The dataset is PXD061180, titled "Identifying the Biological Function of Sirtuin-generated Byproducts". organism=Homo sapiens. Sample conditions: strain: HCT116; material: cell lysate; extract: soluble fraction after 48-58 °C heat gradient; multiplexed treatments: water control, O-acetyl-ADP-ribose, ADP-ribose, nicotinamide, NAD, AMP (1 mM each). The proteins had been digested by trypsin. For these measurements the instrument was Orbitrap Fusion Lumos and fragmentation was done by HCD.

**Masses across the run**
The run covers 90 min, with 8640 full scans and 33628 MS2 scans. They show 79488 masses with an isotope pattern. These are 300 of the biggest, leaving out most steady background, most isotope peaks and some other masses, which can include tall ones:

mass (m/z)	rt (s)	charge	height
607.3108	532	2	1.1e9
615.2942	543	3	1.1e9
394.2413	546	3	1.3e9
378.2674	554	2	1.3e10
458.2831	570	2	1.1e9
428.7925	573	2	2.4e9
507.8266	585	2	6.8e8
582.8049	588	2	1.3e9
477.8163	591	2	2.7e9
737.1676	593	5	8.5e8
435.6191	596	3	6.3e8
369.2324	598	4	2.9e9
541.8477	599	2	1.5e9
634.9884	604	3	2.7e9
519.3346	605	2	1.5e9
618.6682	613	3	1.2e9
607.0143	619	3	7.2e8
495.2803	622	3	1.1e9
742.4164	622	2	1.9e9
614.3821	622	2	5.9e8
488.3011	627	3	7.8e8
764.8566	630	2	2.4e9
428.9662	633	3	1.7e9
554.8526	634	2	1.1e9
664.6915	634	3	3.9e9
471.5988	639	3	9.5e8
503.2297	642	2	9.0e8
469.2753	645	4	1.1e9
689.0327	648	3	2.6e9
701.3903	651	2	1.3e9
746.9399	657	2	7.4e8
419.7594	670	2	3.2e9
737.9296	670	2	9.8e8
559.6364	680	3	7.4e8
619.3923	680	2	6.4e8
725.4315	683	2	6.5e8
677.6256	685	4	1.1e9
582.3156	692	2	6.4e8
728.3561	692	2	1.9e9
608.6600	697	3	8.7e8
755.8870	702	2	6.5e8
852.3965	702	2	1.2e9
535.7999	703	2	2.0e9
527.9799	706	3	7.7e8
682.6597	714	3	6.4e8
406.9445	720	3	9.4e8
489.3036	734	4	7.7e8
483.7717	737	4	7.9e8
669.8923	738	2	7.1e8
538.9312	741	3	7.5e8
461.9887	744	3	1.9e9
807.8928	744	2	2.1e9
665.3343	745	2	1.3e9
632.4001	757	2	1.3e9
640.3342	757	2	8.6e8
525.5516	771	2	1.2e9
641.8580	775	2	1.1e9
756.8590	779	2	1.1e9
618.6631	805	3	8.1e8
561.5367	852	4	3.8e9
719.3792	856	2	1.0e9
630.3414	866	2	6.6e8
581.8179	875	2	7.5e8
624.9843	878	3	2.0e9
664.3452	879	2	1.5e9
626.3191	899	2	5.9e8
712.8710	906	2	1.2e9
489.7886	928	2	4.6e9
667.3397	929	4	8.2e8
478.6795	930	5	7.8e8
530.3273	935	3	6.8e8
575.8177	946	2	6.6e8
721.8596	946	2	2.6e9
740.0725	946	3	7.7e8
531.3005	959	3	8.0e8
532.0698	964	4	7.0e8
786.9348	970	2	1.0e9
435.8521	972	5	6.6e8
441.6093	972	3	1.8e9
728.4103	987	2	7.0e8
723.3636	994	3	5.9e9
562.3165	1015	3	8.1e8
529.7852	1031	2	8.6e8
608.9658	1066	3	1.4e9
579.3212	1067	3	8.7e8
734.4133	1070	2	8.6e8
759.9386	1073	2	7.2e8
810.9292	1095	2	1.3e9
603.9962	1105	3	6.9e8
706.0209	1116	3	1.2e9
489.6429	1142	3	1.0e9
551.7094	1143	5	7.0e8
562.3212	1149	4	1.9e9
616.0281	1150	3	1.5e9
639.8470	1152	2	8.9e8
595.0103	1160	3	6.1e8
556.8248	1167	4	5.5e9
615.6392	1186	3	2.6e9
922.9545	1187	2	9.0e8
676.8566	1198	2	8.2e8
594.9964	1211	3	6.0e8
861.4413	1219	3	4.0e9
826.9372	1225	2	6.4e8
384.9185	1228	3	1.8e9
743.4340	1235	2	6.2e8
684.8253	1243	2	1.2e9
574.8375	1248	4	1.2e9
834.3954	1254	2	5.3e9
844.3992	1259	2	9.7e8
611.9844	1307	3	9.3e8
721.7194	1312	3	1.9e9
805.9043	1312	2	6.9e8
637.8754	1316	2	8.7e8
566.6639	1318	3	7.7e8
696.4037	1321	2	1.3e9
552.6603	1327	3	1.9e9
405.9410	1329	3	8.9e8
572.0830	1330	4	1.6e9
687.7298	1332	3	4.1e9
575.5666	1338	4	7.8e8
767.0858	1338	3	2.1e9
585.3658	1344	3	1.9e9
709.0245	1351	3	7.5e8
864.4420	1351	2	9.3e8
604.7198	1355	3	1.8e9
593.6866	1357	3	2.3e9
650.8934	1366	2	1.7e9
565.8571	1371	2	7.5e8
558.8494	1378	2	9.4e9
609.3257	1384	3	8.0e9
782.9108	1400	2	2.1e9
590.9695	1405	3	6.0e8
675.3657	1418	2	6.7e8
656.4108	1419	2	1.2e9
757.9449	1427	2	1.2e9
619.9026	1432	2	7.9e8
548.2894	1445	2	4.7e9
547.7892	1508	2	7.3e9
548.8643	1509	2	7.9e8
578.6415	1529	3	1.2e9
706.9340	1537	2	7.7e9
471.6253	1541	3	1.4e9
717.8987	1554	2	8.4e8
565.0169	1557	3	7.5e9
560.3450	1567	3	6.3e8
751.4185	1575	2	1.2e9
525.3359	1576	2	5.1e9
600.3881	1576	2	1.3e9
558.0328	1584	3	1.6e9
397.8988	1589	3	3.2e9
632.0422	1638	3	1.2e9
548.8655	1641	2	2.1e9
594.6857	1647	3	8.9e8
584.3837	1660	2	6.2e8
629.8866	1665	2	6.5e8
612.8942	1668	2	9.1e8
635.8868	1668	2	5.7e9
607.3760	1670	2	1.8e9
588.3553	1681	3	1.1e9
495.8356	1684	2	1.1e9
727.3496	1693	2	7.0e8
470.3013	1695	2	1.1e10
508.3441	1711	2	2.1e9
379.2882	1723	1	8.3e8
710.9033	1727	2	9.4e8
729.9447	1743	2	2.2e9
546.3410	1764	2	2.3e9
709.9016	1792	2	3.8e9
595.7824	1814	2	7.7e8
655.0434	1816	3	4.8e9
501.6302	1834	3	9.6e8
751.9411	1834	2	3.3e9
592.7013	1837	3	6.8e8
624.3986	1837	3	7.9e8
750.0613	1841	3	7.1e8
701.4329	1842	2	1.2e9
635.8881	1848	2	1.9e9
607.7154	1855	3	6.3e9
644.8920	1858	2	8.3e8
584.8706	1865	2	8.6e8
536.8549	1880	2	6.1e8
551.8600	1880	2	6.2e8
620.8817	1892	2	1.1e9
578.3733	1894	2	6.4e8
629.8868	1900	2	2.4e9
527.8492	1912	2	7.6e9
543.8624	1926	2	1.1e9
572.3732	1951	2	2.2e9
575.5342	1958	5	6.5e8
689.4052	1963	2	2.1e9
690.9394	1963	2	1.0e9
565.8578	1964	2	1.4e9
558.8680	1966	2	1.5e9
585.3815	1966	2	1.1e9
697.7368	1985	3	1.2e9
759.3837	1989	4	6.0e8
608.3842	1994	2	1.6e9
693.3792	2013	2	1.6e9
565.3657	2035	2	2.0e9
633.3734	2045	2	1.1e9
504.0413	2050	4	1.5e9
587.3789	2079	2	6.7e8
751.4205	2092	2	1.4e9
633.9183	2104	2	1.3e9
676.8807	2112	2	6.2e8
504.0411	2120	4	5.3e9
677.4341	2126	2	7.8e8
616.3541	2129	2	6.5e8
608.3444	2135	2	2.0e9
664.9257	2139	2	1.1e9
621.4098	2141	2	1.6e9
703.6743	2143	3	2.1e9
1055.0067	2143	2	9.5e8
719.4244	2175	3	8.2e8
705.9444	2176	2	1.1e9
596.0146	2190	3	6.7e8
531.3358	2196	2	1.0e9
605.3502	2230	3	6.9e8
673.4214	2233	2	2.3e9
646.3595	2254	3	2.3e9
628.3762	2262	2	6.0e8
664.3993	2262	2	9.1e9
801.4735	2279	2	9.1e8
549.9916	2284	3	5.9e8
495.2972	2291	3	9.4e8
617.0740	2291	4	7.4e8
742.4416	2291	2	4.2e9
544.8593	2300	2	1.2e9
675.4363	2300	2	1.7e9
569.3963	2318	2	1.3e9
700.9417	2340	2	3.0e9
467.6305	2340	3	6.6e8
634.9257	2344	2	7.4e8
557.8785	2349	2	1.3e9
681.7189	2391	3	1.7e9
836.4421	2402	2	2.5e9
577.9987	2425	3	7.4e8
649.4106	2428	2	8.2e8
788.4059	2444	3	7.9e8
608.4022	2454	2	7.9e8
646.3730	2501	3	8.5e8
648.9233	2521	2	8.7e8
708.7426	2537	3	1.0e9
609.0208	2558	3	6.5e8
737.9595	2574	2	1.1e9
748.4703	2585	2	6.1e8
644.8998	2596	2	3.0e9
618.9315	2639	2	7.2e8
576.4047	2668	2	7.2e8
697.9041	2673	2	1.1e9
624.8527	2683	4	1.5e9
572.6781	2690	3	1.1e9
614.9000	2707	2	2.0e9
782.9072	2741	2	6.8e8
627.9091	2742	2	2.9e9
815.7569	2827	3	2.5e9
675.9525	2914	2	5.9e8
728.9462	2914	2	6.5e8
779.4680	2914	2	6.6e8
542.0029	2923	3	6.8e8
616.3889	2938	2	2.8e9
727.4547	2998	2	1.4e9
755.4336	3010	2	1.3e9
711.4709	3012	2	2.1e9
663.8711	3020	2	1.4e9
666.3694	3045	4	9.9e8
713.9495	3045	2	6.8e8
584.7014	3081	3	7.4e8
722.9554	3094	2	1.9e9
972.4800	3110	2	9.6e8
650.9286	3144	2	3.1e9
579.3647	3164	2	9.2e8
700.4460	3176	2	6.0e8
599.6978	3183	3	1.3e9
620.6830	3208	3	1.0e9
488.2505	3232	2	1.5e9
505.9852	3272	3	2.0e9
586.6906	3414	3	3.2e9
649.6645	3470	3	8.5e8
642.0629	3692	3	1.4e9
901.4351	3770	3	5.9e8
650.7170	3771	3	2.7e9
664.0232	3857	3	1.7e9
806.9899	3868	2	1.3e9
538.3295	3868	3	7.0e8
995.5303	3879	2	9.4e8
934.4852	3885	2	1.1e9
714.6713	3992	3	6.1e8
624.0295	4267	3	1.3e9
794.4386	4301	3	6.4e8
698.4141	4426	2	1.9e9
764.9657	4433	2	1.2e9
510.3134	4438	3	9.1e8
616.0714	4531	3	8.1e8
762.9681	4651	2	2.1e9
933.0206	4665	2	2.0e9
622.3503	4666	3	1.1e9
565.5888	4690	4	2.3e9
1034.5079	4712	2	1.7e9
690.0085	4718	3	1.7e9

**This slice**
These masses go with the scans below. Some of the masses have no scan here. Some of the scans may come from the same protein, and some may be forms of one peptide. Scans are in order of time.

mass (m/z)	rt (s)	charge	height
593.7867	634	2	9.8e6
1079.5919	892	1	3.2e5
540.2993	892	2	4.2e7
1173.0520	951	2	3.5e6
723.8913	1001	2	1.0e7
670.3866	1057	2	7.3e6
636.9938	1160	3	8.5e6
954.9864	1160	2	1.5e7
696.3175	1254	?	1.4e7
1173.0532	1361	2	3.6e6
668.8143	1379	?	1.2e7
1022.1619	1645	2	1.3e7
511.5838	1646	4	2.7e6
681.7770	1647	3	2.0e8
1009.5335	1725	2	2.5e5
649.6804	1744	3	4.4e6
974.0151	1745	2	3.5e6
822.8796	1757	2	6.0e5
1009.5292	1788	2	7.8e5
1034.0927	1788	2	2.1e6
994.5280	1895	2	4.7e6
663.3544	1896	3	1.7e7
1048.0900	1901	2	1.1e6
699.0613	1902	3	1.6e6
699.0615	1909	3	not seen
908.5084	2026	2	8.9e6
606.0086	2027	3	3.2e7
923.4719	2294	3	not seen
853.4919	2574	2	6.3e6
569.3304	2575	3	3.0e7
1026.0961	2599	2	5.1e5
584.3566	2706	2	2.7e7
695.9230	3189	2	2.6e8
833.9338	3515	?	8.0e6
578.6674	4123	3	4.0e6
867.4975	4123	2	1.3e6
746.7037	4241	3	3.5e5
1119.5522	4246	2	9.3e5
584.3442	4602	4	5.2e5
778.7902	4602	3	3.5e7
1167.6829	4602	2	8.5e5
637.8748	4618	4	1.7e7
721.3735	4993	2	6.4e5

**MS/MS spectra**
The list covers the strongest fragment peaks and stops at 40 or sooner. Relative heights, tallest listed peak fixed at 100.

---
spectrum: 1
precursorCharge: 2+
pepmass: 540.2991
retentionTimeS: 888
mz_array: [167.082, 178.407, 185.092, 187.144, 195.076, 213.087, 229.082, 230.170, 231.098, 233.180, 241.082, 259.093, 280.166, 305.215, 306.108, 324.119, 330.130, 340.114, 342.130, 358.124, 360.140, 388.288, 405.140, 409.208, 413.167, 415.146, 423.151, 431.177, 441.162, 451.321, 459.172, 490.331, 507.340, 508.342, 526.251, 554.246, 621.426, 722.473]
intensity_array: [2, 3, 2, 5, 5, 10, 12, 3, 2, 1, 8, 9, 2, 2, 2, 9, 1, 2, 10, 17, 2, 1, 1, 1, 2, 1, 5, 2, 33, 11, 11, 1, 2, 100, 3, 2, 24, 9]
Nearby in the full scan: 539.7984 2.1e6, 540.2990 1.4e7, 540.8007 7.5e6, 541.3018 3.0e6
Fragment matches:
m/z 213.087: internal-ET-H2O
m/z 229.082: b2
m/z 231.098: internal-ET
m/z 241.082: internal-EE-H2O
m/z 259.093: internal-EE
m/z 305.215: tag ion
m/z 330.130: a3
m/z 340.114: b3-H2O
m/z 342.130: internal-EET-H2O
m/z 358.124: b3
m/z 360.140: internal-EET
m/z 431.177: a4
m/z 441.162: b4-H2O
m/z 451.321: y1
m/z 459.172: b4
m/z 490.331: y2-H2O
m/z 508.342: y2
m/z 554.246: b5-H2O
m/z 621.426: y3
m/z 722.473: y4
Sequence: [Acetyl]-GEETIGK[TMTpro]
ID confidence: 99%
From: a variant or close relative of SH3 domain-containing kinase-binding protein 1 (SH3KBP1, Q96B97)

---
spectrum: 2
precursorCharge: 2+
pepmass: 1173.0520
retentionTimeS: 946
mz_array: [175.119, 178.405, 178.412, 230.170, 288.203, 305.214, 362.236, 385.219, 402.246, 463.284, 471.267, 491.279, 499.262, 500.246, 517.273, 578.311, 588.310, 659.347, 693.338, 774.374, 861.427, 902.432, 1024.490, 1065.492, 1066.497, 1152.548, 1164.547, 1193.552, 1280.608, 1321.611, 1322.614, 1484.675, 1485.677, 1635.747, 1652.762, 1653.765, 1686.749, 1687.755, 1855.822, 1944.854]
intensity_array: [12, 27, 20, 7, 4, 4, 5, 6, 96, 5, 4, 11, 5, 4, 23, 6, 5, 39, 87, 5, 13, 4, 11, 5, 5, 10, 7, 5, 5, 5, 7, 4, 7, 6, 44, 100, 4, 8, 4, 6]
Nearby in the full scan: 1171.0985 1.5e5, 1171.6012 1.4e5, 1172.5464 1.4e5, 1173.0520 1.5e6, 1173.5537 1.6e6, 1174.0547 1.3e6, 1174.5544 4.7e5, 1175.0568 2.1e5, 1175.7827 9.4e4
Fragment matches:
m/z 175.119: y1
m/z 288.203: y2
m/z 305.214: tag ion
m/z 362.236: b1
m/z 385.219: y3-NH3
m/z 402.246: y3
m/z 463.284: a2
m/z 491.279: b2
m/z 499.262: y4-H2O
m/z 500.246: y4-NH3
m/z 517.273: y4
m/z 578.311: b3
m/z 588.310: y5
m/z 659.347: y6
m/z 693.338: b4
m/z 774.374: y7
m/z 861.427: b6
m/z 902.432: y8
m/z 1024.490: b7
m/z 1065.492: y9
m/z 1066.497: y9 isotope
m/z 1152.548: b8
m/z 1164.547: p-NH3²⁺
m/z 1193.552: y10
m/z 1280.608: b9
m/z 1321.611: y11
m/z 1322.614: y11 isotope
m/z 1484.675: y12
m/z 1635.747: y14-NH3
m/z 1652.762: y14
m/z 1686.749: b12
m/z 1687.755: b12 isotope
Sequence: [TMTpro]-GESDPAYQQYQDAAN[Deamidated]NLR
ID confidence: 99%
From: Protein disulfide-isomerase A4 (PDIA4, P13667)

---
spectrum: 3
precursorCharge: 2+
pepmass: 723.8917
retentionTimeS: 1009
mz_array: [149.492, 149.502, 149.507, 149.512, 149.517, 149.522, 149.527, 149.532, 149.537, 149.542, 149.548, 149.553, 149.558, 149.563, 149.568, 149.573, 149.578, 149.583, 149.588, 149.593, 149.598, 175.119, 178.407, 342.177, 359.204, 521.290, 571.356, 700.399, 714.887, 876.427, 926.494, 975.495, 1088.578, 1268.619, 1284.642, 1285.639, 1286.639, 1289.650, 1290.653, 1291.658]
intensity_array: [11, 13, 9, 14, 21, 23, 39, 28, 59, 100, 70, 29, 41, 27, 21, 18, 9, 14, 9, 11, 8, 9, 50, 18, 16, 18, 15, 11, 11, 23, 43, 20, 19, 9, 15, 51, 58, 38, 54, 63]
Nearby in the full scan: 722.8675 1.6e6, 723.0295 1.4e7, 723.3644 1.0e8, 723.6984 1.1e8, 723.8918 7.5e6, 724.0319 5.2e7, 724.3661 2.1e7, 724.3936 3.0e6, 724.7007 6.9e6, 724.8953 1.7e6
Fragment matches:
m/z 175.119: y1
m/z 342.177: y3-NH3
m/z 359.204: y3
m/z 521.290: b2
m/z 571.356: y5
m/z 700.399: y6
m/z 714.887: p-H2O²⁺
m/z 876.427: b5
m/z 926.494: y8
m/z 975.495: b6
m/z 1088.578: b7
Sequence: [TMTpro]-SEPEEVIPSR
ID confidence: 99%
From: Tyrosine--tRNA ligase, cytoplasmic (YARS1, P54577)

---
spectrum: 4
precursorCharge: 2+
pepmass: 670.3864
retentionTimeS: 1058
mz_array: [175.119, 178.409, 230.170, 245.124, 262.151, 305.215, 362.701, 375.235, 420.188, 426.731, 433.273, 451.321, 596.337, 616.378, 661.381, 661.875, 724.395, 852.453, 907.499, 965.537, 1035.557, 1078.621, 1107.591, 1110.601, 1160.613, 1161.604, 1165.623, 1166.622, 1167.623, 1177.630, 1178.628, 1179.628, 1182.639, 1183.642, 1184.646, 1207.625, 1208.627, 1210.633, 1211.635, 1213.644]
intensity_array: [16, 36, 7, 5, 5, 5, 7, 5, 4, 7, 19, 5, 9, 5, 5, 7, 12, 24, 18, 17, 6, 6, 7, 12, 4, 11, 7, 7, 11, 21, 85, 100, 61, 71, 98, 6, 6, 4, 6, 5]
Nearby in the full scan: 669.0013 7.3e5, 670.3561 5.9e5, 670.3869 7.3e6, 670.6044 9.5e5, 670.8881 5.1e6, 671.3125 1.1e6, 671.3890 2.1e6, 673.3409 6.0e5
Fragment matches:
m/z 175.119: y1
m/z 245.124: y2-NH3
m/z 262.151: y2
m/z 305.215: tag ion
m/z 375.235: y3
m/z 420.188: internal-YQQ
m/z 433.273: b1
m/z 596.337: b2
m/z 616.378: y5
m/z 661.381: p-H2O²⁺
m/z 661.875: p-NH3²⁺
m/z 724.395: b3
m/z 852.453: b4
m/z 907.499: y7
m/z 965.537: b5
m/z 1078.621: b6
Sequence: [TMTpro]-QYQQIISR
ID confidence: 99%
From: RelA-associated inhibitor (PPP1R13L, Q8WUF5)

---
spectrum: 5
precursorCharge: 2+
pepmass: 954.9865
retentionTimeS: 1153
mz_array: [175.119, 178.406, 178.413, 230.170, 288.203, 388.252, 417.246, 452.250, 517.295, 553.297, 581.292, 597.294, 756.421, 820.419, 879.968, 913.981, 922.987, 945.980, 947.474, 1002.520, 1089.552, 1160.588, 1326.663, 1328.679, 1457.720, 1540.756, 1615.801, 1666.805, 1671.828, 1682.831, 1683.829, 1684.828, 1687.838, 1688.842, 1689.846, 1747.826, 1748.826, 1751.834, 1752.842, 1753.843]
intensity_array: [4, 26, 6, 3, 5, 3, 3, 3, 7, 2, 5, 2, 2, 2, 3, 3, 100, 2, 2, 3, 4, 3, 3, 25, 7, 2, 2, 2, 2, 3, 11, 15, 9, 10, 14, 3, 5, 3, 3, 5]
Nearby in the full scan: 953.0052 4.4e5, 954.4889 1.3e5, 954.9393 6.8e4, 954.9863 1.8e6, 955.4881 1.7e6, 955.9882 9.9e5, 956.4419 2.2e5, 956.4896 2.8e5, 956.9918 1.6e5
Fragment matches:
m/z 175.119: y1
m/z 288.203: y2
m/z 417.246: y3
m/z 452.250: b1
m/z 517.295: b2-CH4SO
m/z 553.297: a2
m/z 581.292: b2
m/z 756.421: b5-CH4SO
m/z 820.419: b5
m/z 922.987: p-CH4SO²⁺
m/z 945.980: p-H2O²⁺
m/z 1002.520: y9
m/z 1089.552: y10
m/z 1160.588: y11
m/z 1328.679: y13
m/z 1457.720: y14
Sequence: [TMTpro]-M[Oxidation]EPAASSQAAVEELR
ID confidence: 99%
From: SH3 domain-containing kinase-binding protein 1 (SH3KBP1, Q96B97)

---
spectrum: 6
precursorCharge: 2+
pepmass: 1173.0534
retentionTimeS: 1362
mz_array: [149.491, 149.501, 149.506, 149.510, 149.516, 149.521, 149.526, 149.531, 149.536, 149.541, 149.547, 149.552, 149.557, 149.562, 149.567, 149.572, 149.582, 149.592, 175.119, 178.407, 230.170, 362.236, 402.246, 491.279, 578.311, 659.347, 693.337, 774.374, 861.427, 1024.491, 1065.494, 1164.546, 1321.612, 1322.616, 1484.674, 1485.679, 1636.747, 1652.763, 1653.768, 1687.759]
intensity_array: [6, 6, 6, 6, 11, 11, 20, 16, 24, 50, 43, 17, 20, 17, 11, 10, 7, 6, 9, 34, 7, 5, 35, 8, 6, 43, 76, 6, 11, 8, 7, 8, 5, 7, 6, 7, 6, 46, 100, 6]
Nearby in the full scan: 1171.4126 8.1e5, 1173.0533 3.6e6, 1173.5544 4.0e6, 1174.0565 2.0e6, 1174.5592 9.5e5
The same precursor as scan 2, but 7 min later. Recurring here: that scan's y1, y3, y6, y7, y9, y11, y12 and y14.
Fragment matches:
m/z 175.119: y1
m/z 362.236: b1
m/z 402.246: y3
m/z 491.279: b2
m/z 578.311: b3
m/z 659.347: y6
m/z 693.337: b4
m/z 774.374: y7
m/z 861.427: b6
m/z 1024.491: b7
m/z 1065.494: y9
m/z 1164.546: p-NH3²⁺
m/z 1321.612: y11
m/z 1322.616: y11 isotope
m/z 1484.674: y12
m/z 1485.679: y12 isotope
m/z 1652.763: y14
Sequence: [TMTpro]-GESDPAYQQYQDAAN[Deamidated]NLR
ID confidence: 95%
From: Protein disulfide-isomerase A4 (PDIA4, P13667)

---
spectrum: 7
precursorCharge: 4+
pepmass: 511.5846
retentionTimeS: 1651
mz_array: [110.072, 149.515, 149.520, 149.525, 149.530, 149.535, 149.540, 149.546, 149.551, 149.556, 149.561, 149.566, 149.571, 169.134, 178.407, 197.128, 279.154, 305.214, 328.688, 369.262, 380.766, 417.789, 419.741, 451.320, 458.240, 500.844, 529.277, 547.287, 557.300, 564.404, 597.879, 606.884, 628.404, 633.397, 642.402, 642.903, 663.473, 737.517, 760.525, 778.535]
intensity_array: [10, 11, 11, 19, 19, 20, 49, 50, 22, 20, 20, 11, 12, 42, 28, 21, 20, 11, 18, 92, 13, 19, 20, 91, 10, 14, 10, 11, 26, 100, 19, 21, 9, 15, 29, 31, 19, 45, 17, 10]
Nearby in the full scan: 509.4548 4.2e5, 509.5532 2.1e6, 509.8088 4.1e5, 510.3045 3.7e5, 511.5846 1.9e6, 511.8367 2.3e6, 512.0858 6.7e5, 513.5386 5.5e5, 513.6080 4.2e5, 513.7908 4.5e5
Fragment matches:
m/z 169.134: internal-PV-CO
m/z 197.128: internal-PV
m/z 305.214: tag ion
m/z 369.262: b1²⁺
m/z 380.766: y4²⁺
m/z 417.789: b2²⁺
m/z 451.320: y1
m/z 547.287: internal-PPPPSA
m/z 564.404: y2
m/z 597.879: b6-H2O²⁺
m/z 606.884: b6²⁺
m/z 633.397: b7-H2O²⁺
m/z 642.402: b7²⁺
m/z 642.903: b7²⁺ isotope
m/z 663.473: y3
m/z 737.517: b1
m/z 760.525: y4
Sequence: [TMTpro]-K[TMTpro]PPPPSAPVIK[TMTpro]
ID confidence: 99%
From: SH3 domain-containing kinase-binding protein 1 (SH3KBP1, Q96B97)

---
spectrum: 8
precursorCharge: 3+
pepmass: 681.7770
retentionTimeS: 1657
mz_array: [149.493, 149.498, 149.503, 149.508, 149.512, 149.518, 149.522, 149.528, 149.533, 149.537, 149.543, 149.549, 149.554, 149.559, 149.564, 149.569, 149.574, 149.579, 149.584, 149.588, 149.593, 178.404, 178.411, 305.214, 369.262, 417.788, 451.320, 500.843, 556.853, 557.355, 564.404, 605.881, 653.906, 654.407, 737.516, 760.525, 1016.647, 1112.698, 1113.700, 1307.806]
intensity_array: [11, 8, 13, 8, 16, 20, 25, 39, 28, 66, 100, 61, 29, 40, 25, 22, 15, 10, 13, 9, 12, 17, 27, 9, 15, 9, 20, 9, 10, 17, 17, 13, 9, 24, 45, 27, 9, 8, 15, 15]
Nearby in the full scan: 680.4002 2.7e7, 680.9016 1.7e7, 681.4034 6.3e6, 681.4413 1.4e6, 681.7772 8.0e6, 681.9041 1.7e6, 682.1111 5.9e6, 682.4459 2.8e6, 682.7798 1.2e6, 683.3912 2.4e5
The same neutral mass as scan 7, in a different charge state and at about the same time. Shared peaks include that scan's b1, b1²⁺, b2²⁺, y1, y2 and y4.
Fragment matches:
m/z 305.214: tag ion
m/z 369.262: b1²⁺
m/z 417.788: b2²⁺
m/z 451.320: y1
m/z 556.853: y8²⁺
m/z 564.404: y2
m/z 653.906: y10²⁺
m/z 737.516: b1
m/z 760.525: y4
m/z 1112.698: y8
Sequence: [TMTpro]-K[TMTpro]PPPPSAPVIK[TMTpro]
ID confidence: 99%
From: SH3 domain-containing kinase-binding protein 1 (SH3KBP1, Q96B97)

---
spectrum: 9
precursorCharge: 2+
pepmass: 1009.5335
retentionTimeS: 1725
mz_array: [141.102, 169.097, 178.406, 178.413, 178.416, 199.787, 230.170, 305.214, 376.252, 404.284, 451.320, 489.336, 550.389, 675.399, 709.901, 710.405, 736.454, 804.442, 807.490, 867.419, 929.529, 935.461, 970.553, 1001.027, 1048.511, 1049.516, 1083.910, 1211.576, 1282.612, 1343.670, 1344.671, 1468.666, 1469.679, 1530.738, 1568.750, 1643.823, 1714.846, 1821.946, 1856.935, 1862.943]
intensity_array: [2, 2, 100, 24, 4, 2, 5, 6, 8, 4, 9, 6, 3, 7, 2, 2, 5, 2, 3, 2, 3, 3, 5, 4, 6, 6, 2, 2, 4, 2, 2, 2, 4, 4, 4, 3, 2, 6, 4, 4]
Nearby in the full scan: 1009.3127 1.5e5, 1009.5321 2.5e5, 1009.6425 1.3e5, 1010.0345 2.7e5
Fragment matches:
m/z 305.214: tag ion
m/z 376.252: b1
m/z 451.320: y1
m/z 489.336: b2
m/z 550.389: y2
m/z 675.399: b4
m/z 736.454: y4
m/z 804.442: b5
m/z 807.490: y5
m/z 970.553: y6
m/z 1001.027: p-NH3²⁺
m/z 1048.511: b7
m/z 1049.516: b7 isotope
m/z 1211.576: b8
m/z 1282.612: b9
m/z 1343.670: y9
m/z 1344.671: y9 isotope
m/z 1468.666: b11
m/z 1469.679: b11 isotope
Sequence: [TMTpro]-AIADEEDYAGEVK[TMTpro]
ID confidence: 99%
From: Protein disulfide-isomerase A4 (PDIA4, P13667)

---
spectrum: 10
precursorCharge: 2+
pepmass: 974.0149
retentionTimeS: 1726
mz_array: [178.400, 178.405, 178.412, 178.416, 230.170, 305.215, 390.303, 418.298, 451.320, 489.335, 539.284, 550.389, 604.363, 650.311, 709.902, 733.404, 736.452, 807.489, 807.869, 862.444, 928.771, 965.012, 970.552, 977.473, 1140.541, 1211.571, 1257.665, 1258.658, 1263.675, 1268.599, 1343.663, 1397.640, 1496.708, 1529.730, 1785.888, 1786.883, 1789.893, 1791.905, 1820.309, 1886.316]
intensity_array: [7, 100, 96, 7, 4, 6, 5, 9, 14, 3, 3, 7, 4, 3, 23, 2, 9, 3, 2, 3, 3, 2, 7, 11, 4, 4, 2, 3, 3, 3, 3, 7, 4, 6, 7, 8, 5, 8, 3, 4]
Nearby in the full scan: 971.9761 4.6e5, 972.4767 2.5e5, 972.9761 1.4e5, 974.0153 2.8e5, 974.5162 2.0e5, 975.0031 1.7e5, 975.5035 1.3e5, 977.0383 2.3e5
Relative to scan 9, the neutral mass is about 71.04 Da lighter. Shared peaks include scan 9's y1, y2, y4, y5, y6 and y9. Moved by the same mass: that scan's b2 to 418.298 (b1 here), b4 to 604.363 (b3 here), b5 to 733.404 (b4 here), b7 to 977.473 (b6 here), b8 to 1140.541 (b7 here).
Fragment matches:
m/z 305.215: tag ion
m/z 390.303: a1
m/z 418.298: b1
m/z 451.320: y1
m/z 489.335: b2
m/z 550.389: y2
m/z 604.363: b3
m/z 733.404: b4
m/z 736.452: y4
m/z 807.489: y5
m/z 862.444: b5
m/z 965.012: p-H2O²⁺
m/z 970.552: y6
m/z 977.473: b6
m/z 1140.541: b7
m/z 1211.571: b8
m/z 1268.599: b9
m/z 1343.663: y9
m/z 1397.640: b10
m/z 1496.708: b11
m/z 1529.730: y11
Sequence: [TMTpro]-IADEEDYAGEVK[TMTpro]
ID confidence: 99%
From: Protein disulfide-isomerase A4 (PDIA4, P13667)

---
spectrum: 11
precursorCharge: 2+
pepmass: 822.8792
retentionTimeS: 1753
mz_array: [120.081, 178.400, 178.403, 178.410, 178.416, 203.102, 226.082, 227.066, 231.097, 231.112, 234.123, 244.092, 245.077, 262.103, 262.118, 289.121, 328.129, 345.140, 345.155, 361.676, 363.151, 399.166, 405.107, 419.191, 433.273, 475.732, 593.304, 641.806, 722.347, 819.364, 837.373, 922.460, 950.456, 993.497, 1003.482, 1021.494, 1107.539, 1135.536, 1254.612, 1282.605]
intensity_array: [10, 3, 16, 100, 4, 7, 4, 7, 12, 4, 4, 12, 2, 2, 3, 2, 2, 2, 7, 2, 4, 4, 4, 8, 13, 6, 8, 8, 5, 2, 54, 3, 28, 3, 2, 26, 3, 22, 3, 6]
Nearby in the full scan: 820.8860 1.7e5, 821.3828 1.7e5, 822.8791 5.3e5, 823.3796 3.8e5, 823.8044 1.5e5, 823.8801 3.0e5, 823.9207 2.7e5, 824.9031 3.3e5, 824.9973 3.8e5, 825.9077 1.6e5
Fragment matches:
m/z 120.081: Imm-F
m/z 203.102: internal-TE-CO
m/z 231.097: internal-TE
m/z 234.123: internal-NF-CO
m/z 244.092: y2-H2O
m/z 245.077: y2-NH3
m/z 262.103: y2
m/z 262.118: internal-NF
m/z 345.140: y3-H2O
m/z 363.151: y3
m/z 405.107: internal-C[Carbamidomethyl]ED
m/z 433.273: b1
m/z 593.304: b2
m/z 722.347: b3
m/z 819.364: b4-H2O
m/z 837.373: b4
m/z 922.460: a5
m/z 950.456: b5
m/z 993.497: a6
m/z 1003.482: b6-H2O
m/z 1021.494: b6
m/z 1107.539: a7
m/z 1135.536: b7
m/z 1254.612: a8
m/z 1282.605: b8
Sequence: [TMTpro]-QC[Carbamidomethyl]EDLANFTEN
ID confidence: 99%
From: Complement C3 (C3, Q2UVX4, Bos taurus), a common contaminant

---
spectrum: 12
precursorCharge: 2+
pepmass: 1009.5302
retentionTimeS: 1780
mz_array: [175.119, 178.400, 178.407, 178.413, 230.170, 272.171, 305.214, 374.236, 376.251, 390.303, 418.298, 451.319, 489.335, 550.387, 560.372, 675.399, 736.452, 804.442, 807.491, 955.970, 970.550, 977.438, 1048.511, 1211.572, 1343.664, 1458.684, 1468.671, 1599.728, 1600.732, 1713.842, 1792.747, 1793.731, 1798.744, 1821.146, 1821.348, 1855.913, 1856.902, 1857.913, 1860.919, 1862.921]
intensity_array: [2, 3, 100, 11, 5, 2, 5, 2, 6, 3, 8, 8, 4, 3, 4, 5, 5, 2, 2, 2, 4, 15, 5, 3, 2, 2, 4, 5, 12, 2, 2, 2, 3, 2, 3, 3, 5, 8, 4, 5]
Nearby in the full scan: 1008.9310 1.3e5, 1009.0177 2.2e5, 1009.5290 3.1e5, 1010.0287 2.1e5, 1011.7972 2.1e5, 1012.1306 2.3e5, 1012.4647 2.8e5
The same precursor as scan 9. Recurring here: scan 9's b8, b11, y1, y2, y4, y5, y6 and y9.
Fragment matches:
m/z 305.214: tag ion
m/z 376.251: b1
m/z 451.319: y1
m/z 489.335: b2
m/z 550.387: y2
m/z 560.372: b3
m/z 675.399: b4
m/z 736.452: y4
m/z 804.442: b5
m/z 807.491: y5
m/z 970.550: y6
m/z 1048.511: b7
m/z 1211.572: b8
m/z 1343.664: y9
m/z 1458.684: y10
m/z 1468.671: b11
Sequence: [TMTpro]-AIADEEDYAGEVK[TMTpro]
ID confidence: 99%
From: Protein disulfide-isomerase A4 (PDIA4, P13667)

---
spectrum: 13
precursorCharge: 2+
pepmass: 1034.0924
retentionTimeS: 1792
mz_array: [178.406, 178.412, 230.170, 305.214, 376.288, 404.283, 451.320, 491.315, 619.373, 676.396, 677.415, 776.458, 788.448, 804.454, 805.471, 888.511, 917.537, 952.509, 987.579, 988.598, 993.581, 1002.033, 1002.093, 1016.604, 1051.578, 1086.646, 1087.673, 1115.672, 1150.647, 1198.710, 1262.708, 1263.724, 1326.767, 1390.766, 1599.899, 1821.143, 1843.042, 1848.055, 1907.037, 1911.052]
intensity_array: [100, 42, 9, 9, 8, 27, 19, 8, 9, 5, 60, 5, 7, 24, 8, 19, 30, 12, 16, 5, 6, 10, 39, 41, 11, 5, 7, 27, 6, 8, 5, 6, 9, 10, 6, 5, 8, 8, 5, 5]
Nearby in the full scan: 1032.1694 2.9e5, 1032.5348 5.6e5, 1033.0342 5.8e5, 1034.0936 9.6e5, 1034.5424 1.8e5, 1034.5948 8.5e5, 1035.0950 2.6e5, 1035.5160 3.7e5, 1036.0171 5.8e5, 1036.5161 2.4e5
Fragment matches:
m/z 305.214: tag ion
m/z 376.288: a1
m/z 404.283: b1
m/z 451.320: y1
m/z 491.315: b2
m/z 619.373: b3
m/z 676.396: b4
m/z 677.415: y3
m/z 776.458: a5
m/z 788.448: y4-NH3
m/z 804.454: b5
m/z 805.471: y4
m/z 888.511: y5-CH4SO
m/z 917.537: b6
m/z 952.509: y5
m/z 987.579: y6-CH4SO
m/z 1002.093: p-CH4SO²⁺
m/z 1016.604: b7
m/z 1051.578: y6
m/z 1086.646: y7-CH4SO
m/z 1087.673: a8
m/z 1115.672: b8
m/z 1150.647: y7
m/z 1198.710: b9-CH4SO
m/z 1262.708: b9
m/z 1263.724: y8
m/z 1326.767: b10-CH4SO
m/z 1390.766: b10
m/z 1599.899: y12-CH4SO
Sequence: [TMTpro]-VSQGQLVVM[Oxidation]QPEK[TMTpro]
ID confidence: 99%
From: Protein disulfide-isomerase A4 (PDIA4, P13667)

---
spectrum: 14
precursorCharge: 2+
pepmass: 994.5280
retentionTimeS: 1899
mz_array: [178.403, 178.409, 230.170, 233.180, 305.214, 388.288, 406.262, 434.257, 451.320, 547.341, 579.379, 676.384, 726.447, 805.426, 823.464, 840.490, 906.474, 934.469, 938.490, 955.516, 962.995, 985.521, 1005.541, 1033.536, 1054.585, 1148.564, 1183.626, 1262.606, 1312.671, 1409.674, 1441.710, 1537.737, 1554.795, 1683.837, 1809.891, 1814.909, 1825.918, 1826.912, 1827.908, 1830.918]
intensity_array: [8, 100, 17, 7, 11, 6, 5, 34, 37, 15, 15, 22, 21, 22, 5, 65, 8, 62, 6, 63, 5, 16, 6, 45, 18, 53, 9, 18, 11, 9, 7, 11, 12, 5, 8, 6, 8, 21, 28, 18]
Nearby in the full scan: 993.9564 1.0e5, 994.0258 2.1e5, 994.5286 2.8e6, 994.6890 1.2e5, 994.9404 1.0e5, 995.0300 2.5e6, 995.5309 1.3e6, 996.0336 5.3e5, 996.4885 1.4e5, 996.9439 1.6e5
Fragment matches:
m/z 305.214: tag ion
m/z 406.262: a1
m/z 434.257: b1
m/z 451.320: y1
m/z 547.341: b2
m/z 579.379: y2
m/z 676.384: b3
m/z 726.447: y3
m/z 805.426: b4
m/z 823.464: y4-NH3
m/z 840.490: y4
m/z 906.474: a5
m/z 934.469: b5
m/z 938.490: y5-NH3
m/z 955.516: y5
m/z 985.521: p-H2O²⁺
m/z 1005.541: a6
m/z 1033.536: b6
m/z 1054.585: y6
m/z 1148.564: b7
m/z 1183.626: y7
m/z 1262.606: b8
m/z 1312.671: y8
m/z 1409.674: b9
m/z 1441.710: y9
m/z 1537.737: b10
m/z 1554.795: y10
Sequence: [TMTpro]-ELEEEVN[Deamidated]NFQK[TMTpro]
ID confidence: 99%
From: Septin-11 (SEPTIN11, Q9NVA2)

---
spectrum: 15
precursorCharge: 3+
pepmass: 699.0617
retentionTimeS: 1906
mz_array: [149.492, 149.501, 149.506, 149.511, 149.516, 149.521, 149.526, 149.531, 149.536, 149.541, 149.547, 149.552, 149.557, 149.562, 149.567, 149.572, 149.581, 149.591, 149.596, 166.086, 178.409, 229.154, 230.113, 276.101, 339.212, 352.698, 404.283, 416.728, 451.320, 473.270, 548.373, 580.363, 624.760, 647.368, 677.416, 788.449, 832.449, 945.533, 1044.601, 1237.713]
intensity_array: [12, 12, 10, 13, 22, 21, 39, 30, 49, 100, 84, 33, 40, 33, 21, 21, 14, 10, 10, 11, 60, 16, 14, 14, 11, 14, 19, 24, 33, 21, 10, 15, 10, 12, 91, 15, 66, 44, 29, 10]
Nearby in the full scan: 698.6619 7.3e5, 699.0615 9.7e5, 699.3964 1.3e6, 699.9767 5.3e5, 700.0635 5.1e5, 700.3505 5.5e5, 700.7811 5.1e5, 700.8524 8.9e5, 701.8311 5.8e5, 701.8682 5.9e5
Against scan 13, this peptide measures about 27.99 Da heavier. The peaks in common include scan 13's b1, y1 and y3. Shifted by that mass: that scan's b3 to 647.368, b5 to 832.449, b6 to 945.533, b7 to 1044.601.
Fragment matches:
m/z 339.212: y3²⁺
m/z 404.283: b1
m/z 451.320: y1
m/z 580.363: y2
m/z 647.368: b3
m/z 677.416: y3
m/z 788.449: y4-NH3
m/z 832.449: b5
m/z 945.533: b6
m/z 1044.601: b7
Sequence: [TMTpro]-VS[Formyl]QGQLVVM[Oxidation]QPEK[TMTpro]
ID confidence: 90%
From: Protein disulfide-isomerase A4 (PDIA4, P13667)

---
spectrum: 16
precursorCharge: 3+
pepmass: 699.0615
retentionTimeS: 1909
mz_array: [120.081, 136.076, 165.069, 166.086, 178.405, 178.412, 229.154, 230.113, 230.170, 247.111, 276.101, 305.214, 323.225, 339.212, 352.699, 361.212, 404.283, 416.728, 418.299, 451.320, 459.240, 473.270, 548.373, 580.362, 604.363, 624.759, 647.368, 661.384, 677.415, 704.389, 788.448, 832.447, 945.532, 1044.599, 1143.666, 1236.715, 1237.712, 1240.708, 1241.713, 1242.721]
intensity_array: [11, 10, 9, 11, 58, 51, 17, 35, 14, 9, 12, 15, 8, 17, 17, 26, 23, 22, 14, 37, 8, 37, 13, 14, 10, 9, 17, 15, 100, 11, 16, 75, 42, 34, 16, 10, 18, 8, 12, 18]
The same precursor as scan 15 and at about the same time. Recurring here: that scan's b3, b5, b6, b7, y1, y2, y3 and y3²⁺.
Fragment matches:
m/z 247.111: internal-VM[Oxidation]
m/z 276.101: internal-M[Oxidation]Q
m/z 305.214: tag ion
m/z 339.212: y3²⁺
m/z 404.283: b1
m/z 451.320: y1
m/z 580.362: y2
m/z 647.368: b3
m/z 677.415: y3
m/z 704.389: b4
m/z 788.448: y4-NH3
m/z 832.447: b5
m/z 945.532: b6
m/z 1044.599: b7
m/z 1143.666: b8
Sequence: [TMTpro]-VS[Formyl]QGQLVVM[Oxidation]QPEK[TMTpro]
ID confidence: 90%
From: Protein disulfide-isomerase A4 (PDIA4, P13667)

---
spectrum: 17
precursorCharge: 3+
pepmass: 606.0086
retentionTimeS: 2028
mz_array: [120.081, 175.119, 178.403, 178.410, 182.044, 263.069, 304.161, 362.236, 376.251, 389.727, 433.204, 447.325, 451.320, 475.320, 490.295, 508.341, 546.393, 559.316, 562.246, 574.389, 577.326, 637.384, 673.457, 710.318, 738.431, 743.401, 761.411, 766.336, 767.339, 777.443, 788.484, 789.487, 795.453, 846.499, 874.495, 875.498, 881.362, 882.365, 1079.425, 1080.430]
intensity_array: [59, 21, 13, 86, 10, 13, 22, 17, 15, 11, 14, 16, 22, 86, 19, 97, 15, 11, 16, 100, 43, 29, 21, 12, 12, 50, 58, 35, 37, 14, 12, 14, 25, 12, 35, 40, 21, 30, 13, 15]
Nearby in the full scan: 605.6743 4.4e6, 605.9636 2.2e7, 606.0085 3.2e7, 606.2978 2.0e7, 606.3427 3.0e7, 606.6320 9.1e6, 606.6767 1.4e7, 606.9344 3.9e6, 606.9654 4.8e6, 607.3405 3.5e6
Fragment matches:
m/z 120.081: Imm-F
m/z 376.251: b1
m/z 451.320: y1
m/z 490.295: b2
m/z 508.341: y2
m/z 559.316: b3-H2O
m/z 577.326: b3
m/z 637.384: y3
m/z 738.431: y4
m/z 743.401: b5-H2O
m/z 761.411: b5
m/z 777.443: y5-H2O
m/z 795.453: y5
m/z 846.499: a6
m/z 874.495: b6
Sequence: [TMTpro]-ANSPSLFGTEGK[TMTpro]
ID confidence: 99%
From: SH3 domain-containing kinase-binding protein 1 (SH3KBP1, Q96B97)

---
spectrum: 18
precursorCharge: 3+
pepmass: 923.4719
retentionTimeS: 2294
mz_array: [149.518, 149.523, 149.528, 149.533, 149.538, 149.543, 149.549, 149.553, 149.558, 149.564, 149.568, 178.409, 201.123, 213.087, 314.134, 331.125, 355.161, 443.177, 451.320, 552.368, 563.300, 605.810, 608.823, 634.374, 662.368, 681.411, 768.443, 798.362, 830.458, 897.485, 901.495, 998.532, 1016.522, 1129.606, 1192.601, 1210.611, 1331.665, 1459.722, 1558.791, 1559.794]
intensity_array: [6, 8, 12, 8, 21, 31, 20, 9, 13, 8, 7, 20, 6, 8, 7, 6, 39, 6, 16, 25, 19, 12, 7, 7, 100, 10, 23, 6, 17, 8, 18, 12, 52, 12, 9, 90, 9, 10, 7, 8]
Fragment matches:
m/z 201.123: internal-LS
m/z 213.087: internal-PD
m/z 314.134: internal-PDT
m/z 331.125: internal-SDQ
m/z 355.161: internal-PAAD
m/z 443.177: internal-PDTE
m/z 451.320: y1
m/z 552.368: y2
m/z 563.300: b2
m/z 605.810: y8²⁺
m/z 634.374: a3
m/z 662.368: b3
m/z 681.411: y3
m/z 768.443: y4
m/z 830.458: b5
m/z 897.485: y5
m/z 901.495: b6
m/z 998.532: y6
m/z 1016.522: b7
m/z 1129.606: b8
m/z 1192.601: y8-H2O
m/z 1210.611: y8
m/z 1331.665: b10
m/z 1459.722: b11
m/z 1558.791: b12
m/z 1559.794: b12 isotope
Sequence: [TMTpro]-EEVPAADLSDQVPDTESETK[TMTpro]
ID confidence: 99%
From: Complement C3 (C3, Q2UVX4, Bos taurus), a common contaminant

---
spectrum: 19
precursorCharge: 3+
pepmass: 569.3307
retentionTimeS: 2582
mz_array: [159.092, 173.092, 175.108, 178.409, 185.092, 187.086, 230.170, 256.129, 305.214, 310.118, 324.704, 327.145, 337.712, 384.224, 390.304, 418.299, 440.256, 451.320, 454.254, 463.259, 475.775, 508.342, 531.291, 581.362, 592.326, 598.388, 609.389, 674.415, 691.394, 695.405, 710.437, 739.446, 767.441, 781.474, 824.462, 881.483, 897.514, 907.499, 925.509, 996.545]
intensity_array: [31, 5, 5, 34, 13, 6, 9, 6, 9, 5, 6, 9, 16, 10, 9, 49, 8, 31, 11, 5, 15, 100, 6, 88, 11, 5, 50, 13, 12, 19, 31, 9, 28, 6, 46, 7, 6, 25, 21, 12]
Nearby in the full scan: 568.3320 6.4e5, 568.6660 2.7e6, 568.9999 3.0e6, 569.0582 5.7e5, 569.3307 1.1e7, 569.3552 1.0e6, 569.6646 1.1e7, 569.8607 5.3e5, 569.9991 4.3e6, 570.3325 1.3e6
Fragment matches:
m/z 159.092: Imm-W
m/z 173.092: internal-TA
m/z 305.214: tag ion
m/z 390.304: a1
m/z 418.299: b1
m/z 451.320: y1
m/z 508.342: y2
m/z 581.362: b2
m/z 609.389: y3
m/z 710.437: y4
m/z 739.446: a3
m/z 767.441: b3
m/z 781.474: y5
m/z 824.462: b4
m/z 897.514: a5
m/z 907.499: b5-H2O
m/z 925.509: b5
m/z 996.545: b6
Sequence: [TMTpro]-IYWGTATTGK[TMTpro]
ID confidence: 99%
From: Tyrosine--tRNA ligase, cytoplasmic (YARS1, P54577)

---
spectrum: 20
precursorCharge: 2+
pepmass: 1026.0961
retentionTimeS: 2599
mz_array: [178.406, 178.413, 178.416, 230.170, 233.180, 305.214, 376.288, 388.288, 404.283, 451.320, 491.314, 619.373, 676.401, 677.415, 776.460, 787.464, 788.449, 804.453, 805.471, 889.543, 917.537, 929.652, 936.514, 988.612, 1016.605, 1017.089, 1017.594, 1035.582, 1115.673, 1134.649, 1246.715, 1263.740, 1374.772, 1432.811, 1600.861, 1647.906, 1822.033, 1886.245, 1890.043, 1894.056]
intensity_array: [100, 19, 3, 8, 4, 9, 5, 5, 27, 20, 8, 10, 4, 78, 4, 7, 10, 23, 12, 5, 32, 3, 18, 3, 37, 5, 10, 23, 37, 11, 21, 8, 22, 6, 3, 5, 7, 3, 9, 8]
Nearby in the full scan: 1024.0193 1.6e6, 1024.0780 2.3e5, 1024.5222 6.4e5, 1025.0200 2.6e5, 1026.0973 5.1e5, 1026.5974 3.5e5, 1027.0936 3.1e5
Relative to scan 13, the neutral mass is about 15.99 Da lighter. The peaks in common include scan 13's b4, b5, b6, b7, b8, y1, y3 and y4. Shifted by that mass: that scan's b9 to 1246.715, b10 to 1374.772, y5 to 936.514, y6 to 1035.582, y7 to 1134.649.
Fragment matches:
m/z 305.214: tag ion
m/z 376.288: a1
m/z 404.283: b1
m/z 451.320: y1
m/z 491.314: b2
m/z 619.373: b3
m/z 676.401: b4
m/z 677.415: y3
m/z 776.460: a5
m/z 787.464: y4-H2O
m/z 788.449: y4-NH3
m/z 804.453: b5
m/z 805.471: y4
m/z 889.543: a6
m/z 917.537: b6
m/z 936.514: y5
m/z 988.612: a7
m/z 1016.605: b7
m/z 1017.089: p-H2O²⁺
m/z 1017.594: p-H2O²⁺ isotope
m/z 1035.582: y6
m/z 1115.673: b8
m/z 1134.649: y7
m/z 1246.715: b9
m/z 1374.772: b10
m/z 1432.811: y10
m/z 1600.861: b12
m/z 1647.906: y12
Sequence: [TMTpro]-VSQGQLVVMQPEK[TMTpro]
ID confidence: 99%
From: Protein disulfide-isomerase A4 (PDIA4, P13667)

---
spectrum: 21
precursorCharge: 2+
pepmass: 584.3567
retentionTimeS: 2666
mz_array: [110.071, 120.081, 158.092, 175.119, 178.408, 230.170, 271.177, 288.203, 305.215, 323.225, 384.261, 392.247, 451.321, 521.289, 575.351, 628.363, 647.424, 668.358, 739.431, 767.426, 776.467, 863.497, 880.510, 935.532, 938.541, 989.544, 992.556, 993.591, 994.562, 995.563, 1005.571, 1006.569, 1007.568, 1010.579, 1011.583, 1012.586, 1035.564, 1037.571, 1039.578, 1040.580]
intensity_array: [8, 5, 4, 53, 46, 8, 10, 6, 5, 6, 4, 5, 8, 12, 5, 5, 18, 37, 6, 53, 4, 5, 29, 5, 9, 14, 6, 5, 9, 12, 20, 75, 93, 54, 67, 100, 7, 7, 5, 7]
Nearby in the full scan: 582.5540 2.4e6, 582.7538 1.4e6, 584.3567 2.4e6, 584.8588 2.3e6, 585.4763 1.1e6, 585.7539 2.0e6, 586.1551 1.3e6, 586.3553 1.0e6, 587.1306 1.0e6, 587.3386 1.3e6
Fragment matches:
m/z 120.081: Imm-F
m/z 158.092: y1-NH3
m/z 175.119: y1
m/z 271.177: y2-NH3
m/z 288.203: y2
m/z 305.215: tag ion
m/z 384.261: y3-NH3
m/z 392.247: b1
m/z 521.289: b2
m/z 575.351: p-H2O²⁺
m/z 647.424: y5
m/z 668.358: b3
m/z 739.431: a4
m/z 767.426: b4
m/z 776.467: y6
m/z 880.510: b5
m/z 993.591: b6
Sequence: [TMTpro]-SEFVILR
ID confidence: 99%
From: Tyrosine--tRNA ligase, cytoplasmic (YARS1, P54577)

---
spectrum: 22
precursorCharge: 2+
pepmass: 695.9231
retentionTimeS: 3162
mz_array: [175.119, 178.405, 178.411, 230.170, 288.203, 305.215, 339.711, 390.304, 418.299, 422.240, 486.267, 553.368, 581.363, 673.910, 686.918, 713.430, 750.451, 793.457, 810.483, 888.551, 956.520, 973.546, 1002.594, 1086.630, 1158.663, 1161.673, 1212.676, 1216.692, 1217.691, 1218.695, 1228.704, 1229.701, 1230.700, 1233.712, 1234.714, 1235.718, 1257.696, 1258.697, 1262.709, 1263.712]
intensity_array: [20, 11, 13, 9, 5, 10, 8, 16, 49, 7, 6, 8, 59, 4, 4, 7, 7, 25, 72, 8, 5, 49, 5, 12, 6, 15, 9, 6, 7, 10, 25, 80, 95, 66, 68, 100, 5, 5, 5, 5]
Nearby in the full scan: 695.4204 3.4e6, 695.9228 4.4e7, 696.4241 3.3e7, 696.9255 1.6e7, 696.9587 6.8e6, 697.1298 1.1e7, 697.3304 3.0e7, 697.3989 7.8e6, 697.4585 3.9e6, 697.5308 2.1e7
Fragment matches:
m/z 175.119: y1
m/z 288.203: y2
m/z 305.215: tag ion
m/z 390.304: a1
m/z 418.299: b1
m/z 422.240: internal-PPLN
m/z 486.267: y4-NH3
m/z 553.368: a2
m/z 581.363: b2
m/z 686.918: p-H2O²⁺
m/z 713.430: y6
m/z 793.457: y7-NH3
m/z 810.483: y7
m/z 888.551: b5
m/z 956.520: y8-NH3
m/z 973.546: y8
m/z 1002.594: b6
Sequence: [TMTpro]-LYPPLNTIR
ID confidence: 99%
From: NADP-dependent malic enzyme (ME1, P48163)

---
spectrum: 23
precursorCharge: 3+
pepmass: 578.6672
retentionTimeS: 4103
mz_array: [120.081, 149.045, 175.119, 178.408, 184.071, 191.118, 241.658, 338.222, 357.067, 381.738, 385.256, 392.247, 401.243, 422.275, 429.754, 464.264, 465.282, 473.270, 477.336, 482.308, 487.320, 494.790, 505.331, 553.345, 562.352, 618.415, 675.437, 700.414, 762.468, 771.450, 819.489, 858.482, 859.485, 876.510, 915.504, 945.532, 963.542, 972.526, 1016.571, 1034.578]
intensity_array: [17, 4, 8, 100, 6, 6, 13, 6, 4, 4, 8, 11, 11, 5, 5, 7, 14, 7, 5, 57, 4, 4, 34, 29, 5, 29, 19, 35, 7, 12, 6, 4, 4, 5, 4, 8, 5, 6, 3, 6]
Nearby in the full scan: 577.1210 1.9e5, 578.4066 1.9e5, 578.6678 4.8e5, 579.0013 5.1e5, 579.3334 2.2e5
Fragment matches:
m/z 120.081: Imm-F
m/z 175.119: y1
m/z 241.658: y4²⁺
m/z 385.256: y3
m/z 392.247: b1
m/z 465.282: y4-NH3
m/z 477.336: a2
m/z 482.308: y4
m/z 487.320: b2-H2O
m/z 505.331: b2
m/z 553.345: y5
m/z 618.415: b3
m/z 675.437: b4
m/z 700.414: y6
m/z 762.468: b5
m/z 771.450: y7
m/z 819.489: b6
m/z 858.482: y8
m/z 859.485: y8 isotope
m/z 876.510: b7
m/z 915.504: y9
m/z 945.532: b8-H2O
m/z 963.542: b8
m/z 972.526: y10
m/z 1016.571: b9-H2O
m/z 1034.578: b9
Sequence: [TMTpro]-SLLGSGGSAFAPPLR
ID confidence: 99%
From: RelA-associated inhibitor (PPP1R13L, Q8WUF5)

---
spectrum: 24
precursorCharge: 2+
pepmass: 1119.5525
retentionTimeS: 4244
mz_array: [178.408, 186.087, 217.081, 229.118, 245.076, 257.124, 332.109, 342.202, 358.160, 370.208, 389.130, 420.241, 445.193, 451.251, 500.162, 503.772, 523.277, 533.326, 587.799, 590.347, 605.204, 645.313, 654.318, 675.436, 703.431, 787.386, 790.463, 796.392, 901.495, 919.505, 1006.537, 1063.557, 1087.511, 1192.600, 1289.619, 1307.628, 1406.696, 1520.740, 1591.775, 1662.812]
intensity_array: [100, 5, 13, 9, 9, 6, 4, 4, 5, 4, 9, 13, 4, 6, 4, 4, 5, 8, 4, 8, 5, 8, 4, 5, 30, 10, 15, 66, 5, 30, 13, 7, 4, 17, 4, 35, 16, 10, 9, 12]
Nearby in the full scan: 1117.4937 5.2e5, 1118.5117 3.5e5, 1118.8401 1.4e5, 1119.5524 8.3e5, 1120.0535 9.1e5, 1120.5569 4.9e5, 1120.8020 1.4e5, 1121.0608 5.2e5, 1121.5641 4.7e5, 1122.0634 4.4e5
Fragment matches:
m/z 186.087: internal-NA
m/z 217.081: y2-H2O
m/z 229.118: internal-LD
m/z 245.076: internal-ED
m/z 257.124: internal-NAA
m/z 332.109: y3-H2O
m/z 342.202: internal-ILD
m/z 358.160: internal-LDE
m/z 370.208: internal-NAAI
m/z 389.130: internal-SGED
m/z 420.241: b1
m/z 445.193: y4-H2O
m/z 533.326: b2
m/z 590.347: b3
m/z 675.436: a4
m/z 703.431: b4
m/z 790.463: b5
m/z 901.495: b6-H2O
m/z 919.505: b6
m/z 1006.537: b7
m/z 1063.557: b8
m/z 1192.600: b9
m/z 1289.619: b10-H2O
m/z 1307.628: b10
m/z 1406.696: b11
m/z 1520.740: b12
m/z 1591.775: b13
m/z 1662.812: b14
Sequence: [TMTpro]-DLGLSESGEDVNAAILDES
ID confidence: 99%
From: Protein disulfide-isomerase A4 (PDIA4, P13667)

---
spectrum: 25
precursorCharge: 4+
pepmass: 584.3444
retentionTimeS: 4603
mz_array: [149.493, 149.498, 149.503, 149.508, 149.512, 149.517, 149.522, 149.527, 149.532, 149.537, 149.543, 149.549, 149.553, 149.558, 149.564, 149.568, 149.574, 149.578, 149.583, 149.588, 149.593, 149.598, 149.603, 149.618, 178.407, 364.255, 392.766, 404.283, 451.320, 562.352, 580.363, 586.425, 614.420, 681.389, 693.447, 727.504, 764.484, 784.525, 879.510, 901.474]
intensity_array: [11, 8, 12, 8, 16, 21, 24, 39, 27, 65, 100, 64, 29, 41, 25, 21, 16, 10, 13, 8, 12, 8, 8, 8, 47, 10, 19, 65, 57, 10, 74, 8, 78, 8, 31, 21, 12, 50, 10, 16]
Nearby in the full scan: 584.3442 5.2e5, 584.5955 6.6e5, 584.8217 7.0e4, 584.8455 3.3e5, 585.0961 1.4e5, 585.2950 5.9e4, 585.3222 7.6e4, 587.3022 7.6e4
Fragment matches:
m/z 404.283: b1
m/z 451.320: y1
m/z 562.352: y2-H2O
m/z 580.363: y2
m/z 586.425: a3
m/z 614.420: b3
m/z 693.447: y3
m/z 727.504: b4
m/z 764.484: y4
m/z 784.525: b5
m/z 879.510: y5
Sequence: [TMTpro]-VPIIGVGGVSSGQDALEK[TMTpro]
ID confidence: 99%
From: Dihydroorotate dehydrogenase (quinone), mitochondrial (DHODH, Q02127)

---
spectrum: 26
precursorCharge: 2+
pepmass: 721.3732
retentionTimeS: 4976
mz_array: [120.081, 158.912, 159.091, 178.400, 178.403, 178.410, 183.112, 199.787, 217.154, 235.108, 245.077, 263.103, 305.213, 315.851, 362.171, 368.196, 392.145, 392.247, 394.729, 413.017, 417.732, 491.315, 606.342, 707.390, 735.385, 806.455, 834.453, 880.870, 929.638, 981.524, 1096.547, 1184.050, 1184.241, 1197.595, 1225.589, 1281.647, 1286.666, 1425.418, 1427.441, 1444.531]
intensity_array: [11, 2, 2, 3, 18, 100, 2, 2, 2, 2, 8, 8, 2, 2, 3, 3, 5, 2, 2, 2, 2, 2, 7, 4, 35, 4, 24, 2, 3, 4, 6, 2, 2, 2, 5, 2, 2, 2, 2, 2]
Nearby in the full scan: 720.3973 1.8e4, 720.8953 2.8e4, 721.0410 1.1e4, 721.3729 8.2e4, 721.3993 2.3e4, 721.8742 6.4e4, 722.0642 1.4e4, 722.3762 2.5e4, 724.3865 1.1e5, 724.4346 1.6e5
Fragment matches:
m/z 120.081: Imm-F
m/z 217.154: y2
m/z 305.213: tag ion
m/z 362.171: internal-VFD
m/z 392.145: internal-FDE
m/z 392.247: b1
m/z 491.315: b2
m/z 606.342: b3
m/z 707.390: a4
m/z 735.385: b4
m/z 806.455: a5
m/z 834.453: b5
m/z 981.524: b6
m/z 1096.547: b7
m/z 1197.595: a8
m/z 1225.589: b8
Sequence: [TMTpro]-SVDEVFDEVV
ID confidence: 99%
From: UMP-CMP kinase (CMPK1, P30085)

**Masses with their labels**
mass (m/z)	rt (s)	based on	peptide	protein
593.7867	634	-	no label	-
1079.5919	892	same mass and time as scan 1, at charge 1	[Acetyl]-GEETIGK[TMTpro]	a variant or close relative of SH3KBP1
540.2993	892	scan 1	[Acetyl]-GEETIGK[TMTpro]	a variant or close relative of SH3KBP1
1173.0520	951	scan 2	[TMTpro]-GESDPAYQQYQDAAN[Deamidated]NLR	PDIA4
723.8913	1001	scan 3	[TMTpro]-SEPEEVIPSR	YARS1
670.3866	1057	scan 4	[TMTpro]-QYQQIISR	PPP1R13L
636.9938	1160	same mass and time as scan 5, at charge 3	[TMTpro]-M[Oxidation]EPAASSQAAVEELR	SH3KBP1
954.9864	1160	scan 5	[TMTpro]-M[Oxidation]EPAASSQAAVEELR	SH3KBP1
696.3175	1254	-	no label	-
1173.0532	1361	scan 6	[TMTpro]-GESDPAYQQYQDAAN[Deamidated]NLR	PDIA4
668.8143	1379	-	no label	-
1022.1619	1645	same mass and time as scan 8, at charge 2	[TMTpro]-K[TMTpro]PPPPSAPVIK[TMTpro]	SH3KBP1
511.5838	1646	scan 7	[TMTpro]-K[TMTpro]PPPPSAPVIK[TMTpro]	SH3KBP1
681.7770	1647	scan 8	[TMTpro]-K[TMTpro]PPPPSAPVIK[TMTpro]	SH3KBP1
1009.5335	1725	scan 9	[TMTpro]-AIADEEDYAGEVK[TMTpro]	PDIA4
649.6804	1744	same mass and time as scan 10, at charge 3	[TMTpro]-IADEEDYAGEVK[TMTpro]	PDIA4
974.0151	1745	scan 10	[TMTpro]-IADEEDYAGEVK[TMTpro]	PDIA4
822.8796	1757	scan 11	[TMTpro]-QC[Carbamidomethyl]EDLANFTEN	C3 of Bos taurus, a contaminant
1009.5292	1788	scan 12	[TMTpro]-AIADEEDYAGEVK[TMTpro]	PDIA4
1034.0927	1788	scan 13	[TMTpro]-VSQGQLVVM[Oxidation]QPEK[TMTpro]	PDIA4
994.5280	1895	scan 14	[TMTpro]-ELEEEVN[Deamidated]NFQK[TMTpro]	SEPTIN11
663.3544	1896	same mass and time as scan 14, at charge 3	[TMTpro]-ELEEEVN[Deamidated]NFQK[TMTpro]	SEPTIN11
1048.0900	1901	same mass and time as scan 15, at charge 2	[TMTpro]-VS[Formyl]QGQLVVM[Oxidation]QPEK[TMTpro]	PDIA4
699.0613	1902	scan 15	[TMTpro]-VS[Formyl]QGQLVVM[Oxidation]QPEK[TMTpro]	PDIA4
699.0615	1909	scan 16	[TMTpro]-VS[Formyl]QGQLVVM[Oxidation]QPEK[TMTpro]	PDIA4
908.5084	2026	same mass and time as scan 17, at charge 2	[TMTpro]-ANSPSLFGTEGK[TMTpro]	SH3KBP1
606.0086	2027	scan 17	[TMTpro]-ANSPSLFGTEGK[TMTpro]	SH3KBP1
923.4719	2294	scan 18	[TMTpro]-EEVPAADLSDQVPDTESETK[TMTpro]	C3 of Bos taurus, a contaminant
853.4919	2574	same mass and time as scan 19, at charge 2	[TMTpro]-IYWGTATTGK[TMTpro]	YARS1
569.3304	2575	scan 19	[TMTpro]-IYWGTATTGK[TMTpro]	YARS1
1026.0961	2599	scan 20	[TMTpro]-VSQGQLVVMQPEK[TMTpro]	PDIA4
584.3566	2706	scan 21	[TMTpro]-SEFVILR	YARS1
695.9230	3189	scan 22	[TMTpro]-LYPPLNTIR	ME1
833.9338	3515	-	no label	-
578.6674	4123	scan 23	[TMTpro]-SLLGSGGSAFAPPLR	PPP1R13L
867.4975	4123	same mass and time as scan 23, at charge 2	[TMTpro]-SLLGSGGSAFAPPLR	PPP1R13L
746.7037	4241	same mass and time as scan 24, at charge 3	[TMTpro]-DLGLSESGEDVNAAILDES	PDIA4
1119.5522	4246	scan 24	[TMTpro]-DLGLSESGEDVNAAILDES	PDIA4
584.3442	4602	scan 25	[TMTpro]-VPIIGVGGVSSGQDALEK[TMTpro]	DHODH
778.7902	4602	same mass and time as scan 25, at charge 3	[TMTpro]-VPIIGVGGVSSGQDALEK[TMTpro]	DHODH
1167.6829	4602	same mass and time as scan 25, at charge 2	[TMTpro]-VPIIGVGGVSSGQDALEK[TMTpro]	DHODH
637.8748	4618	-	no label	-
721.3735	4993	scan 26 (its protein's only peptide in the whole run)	[TMTpro]-SVDEVFDEVV	CMPK1 (rests on one peptide)

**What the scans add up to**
- Scans 1, 5, 7, 8 and 17: 4 peptides of SH3 domain-containing kinase-binding protein 1 (SH3KBP1, Q96B97) or of its close relatives.
- Scans 2, 6, 9, 10, 12, 13, 15, 16, 20 and 24: 5 peptides of Protein disulfide-isomerase A4 (PDIA4, P13667). These scans cover residues 314-331, 350-362 and 451-482 of its 645 residues.
- Scans 3, 19 and 21: 3 peptides of Tyrosine--tRNA ligase, cytoplasmic (YARS1, P54577). These scans cover residues 38-47, 273-279 and 358-367 of its 528 residues.
- Scans 4 and 23: 2 peptides of RelA-associated inhibitor (PPP1R13L, Q8WUF5). These scans cover residues 221-235 and 542-549 of its 828 residues.
- Scans 11 and 18: 2 peptides of Complement C3 (C3, Q2UVX4, Bos taurus), a common contaminant. These scans cover residues 959-978 and 1643-1653 of its 1661 residues.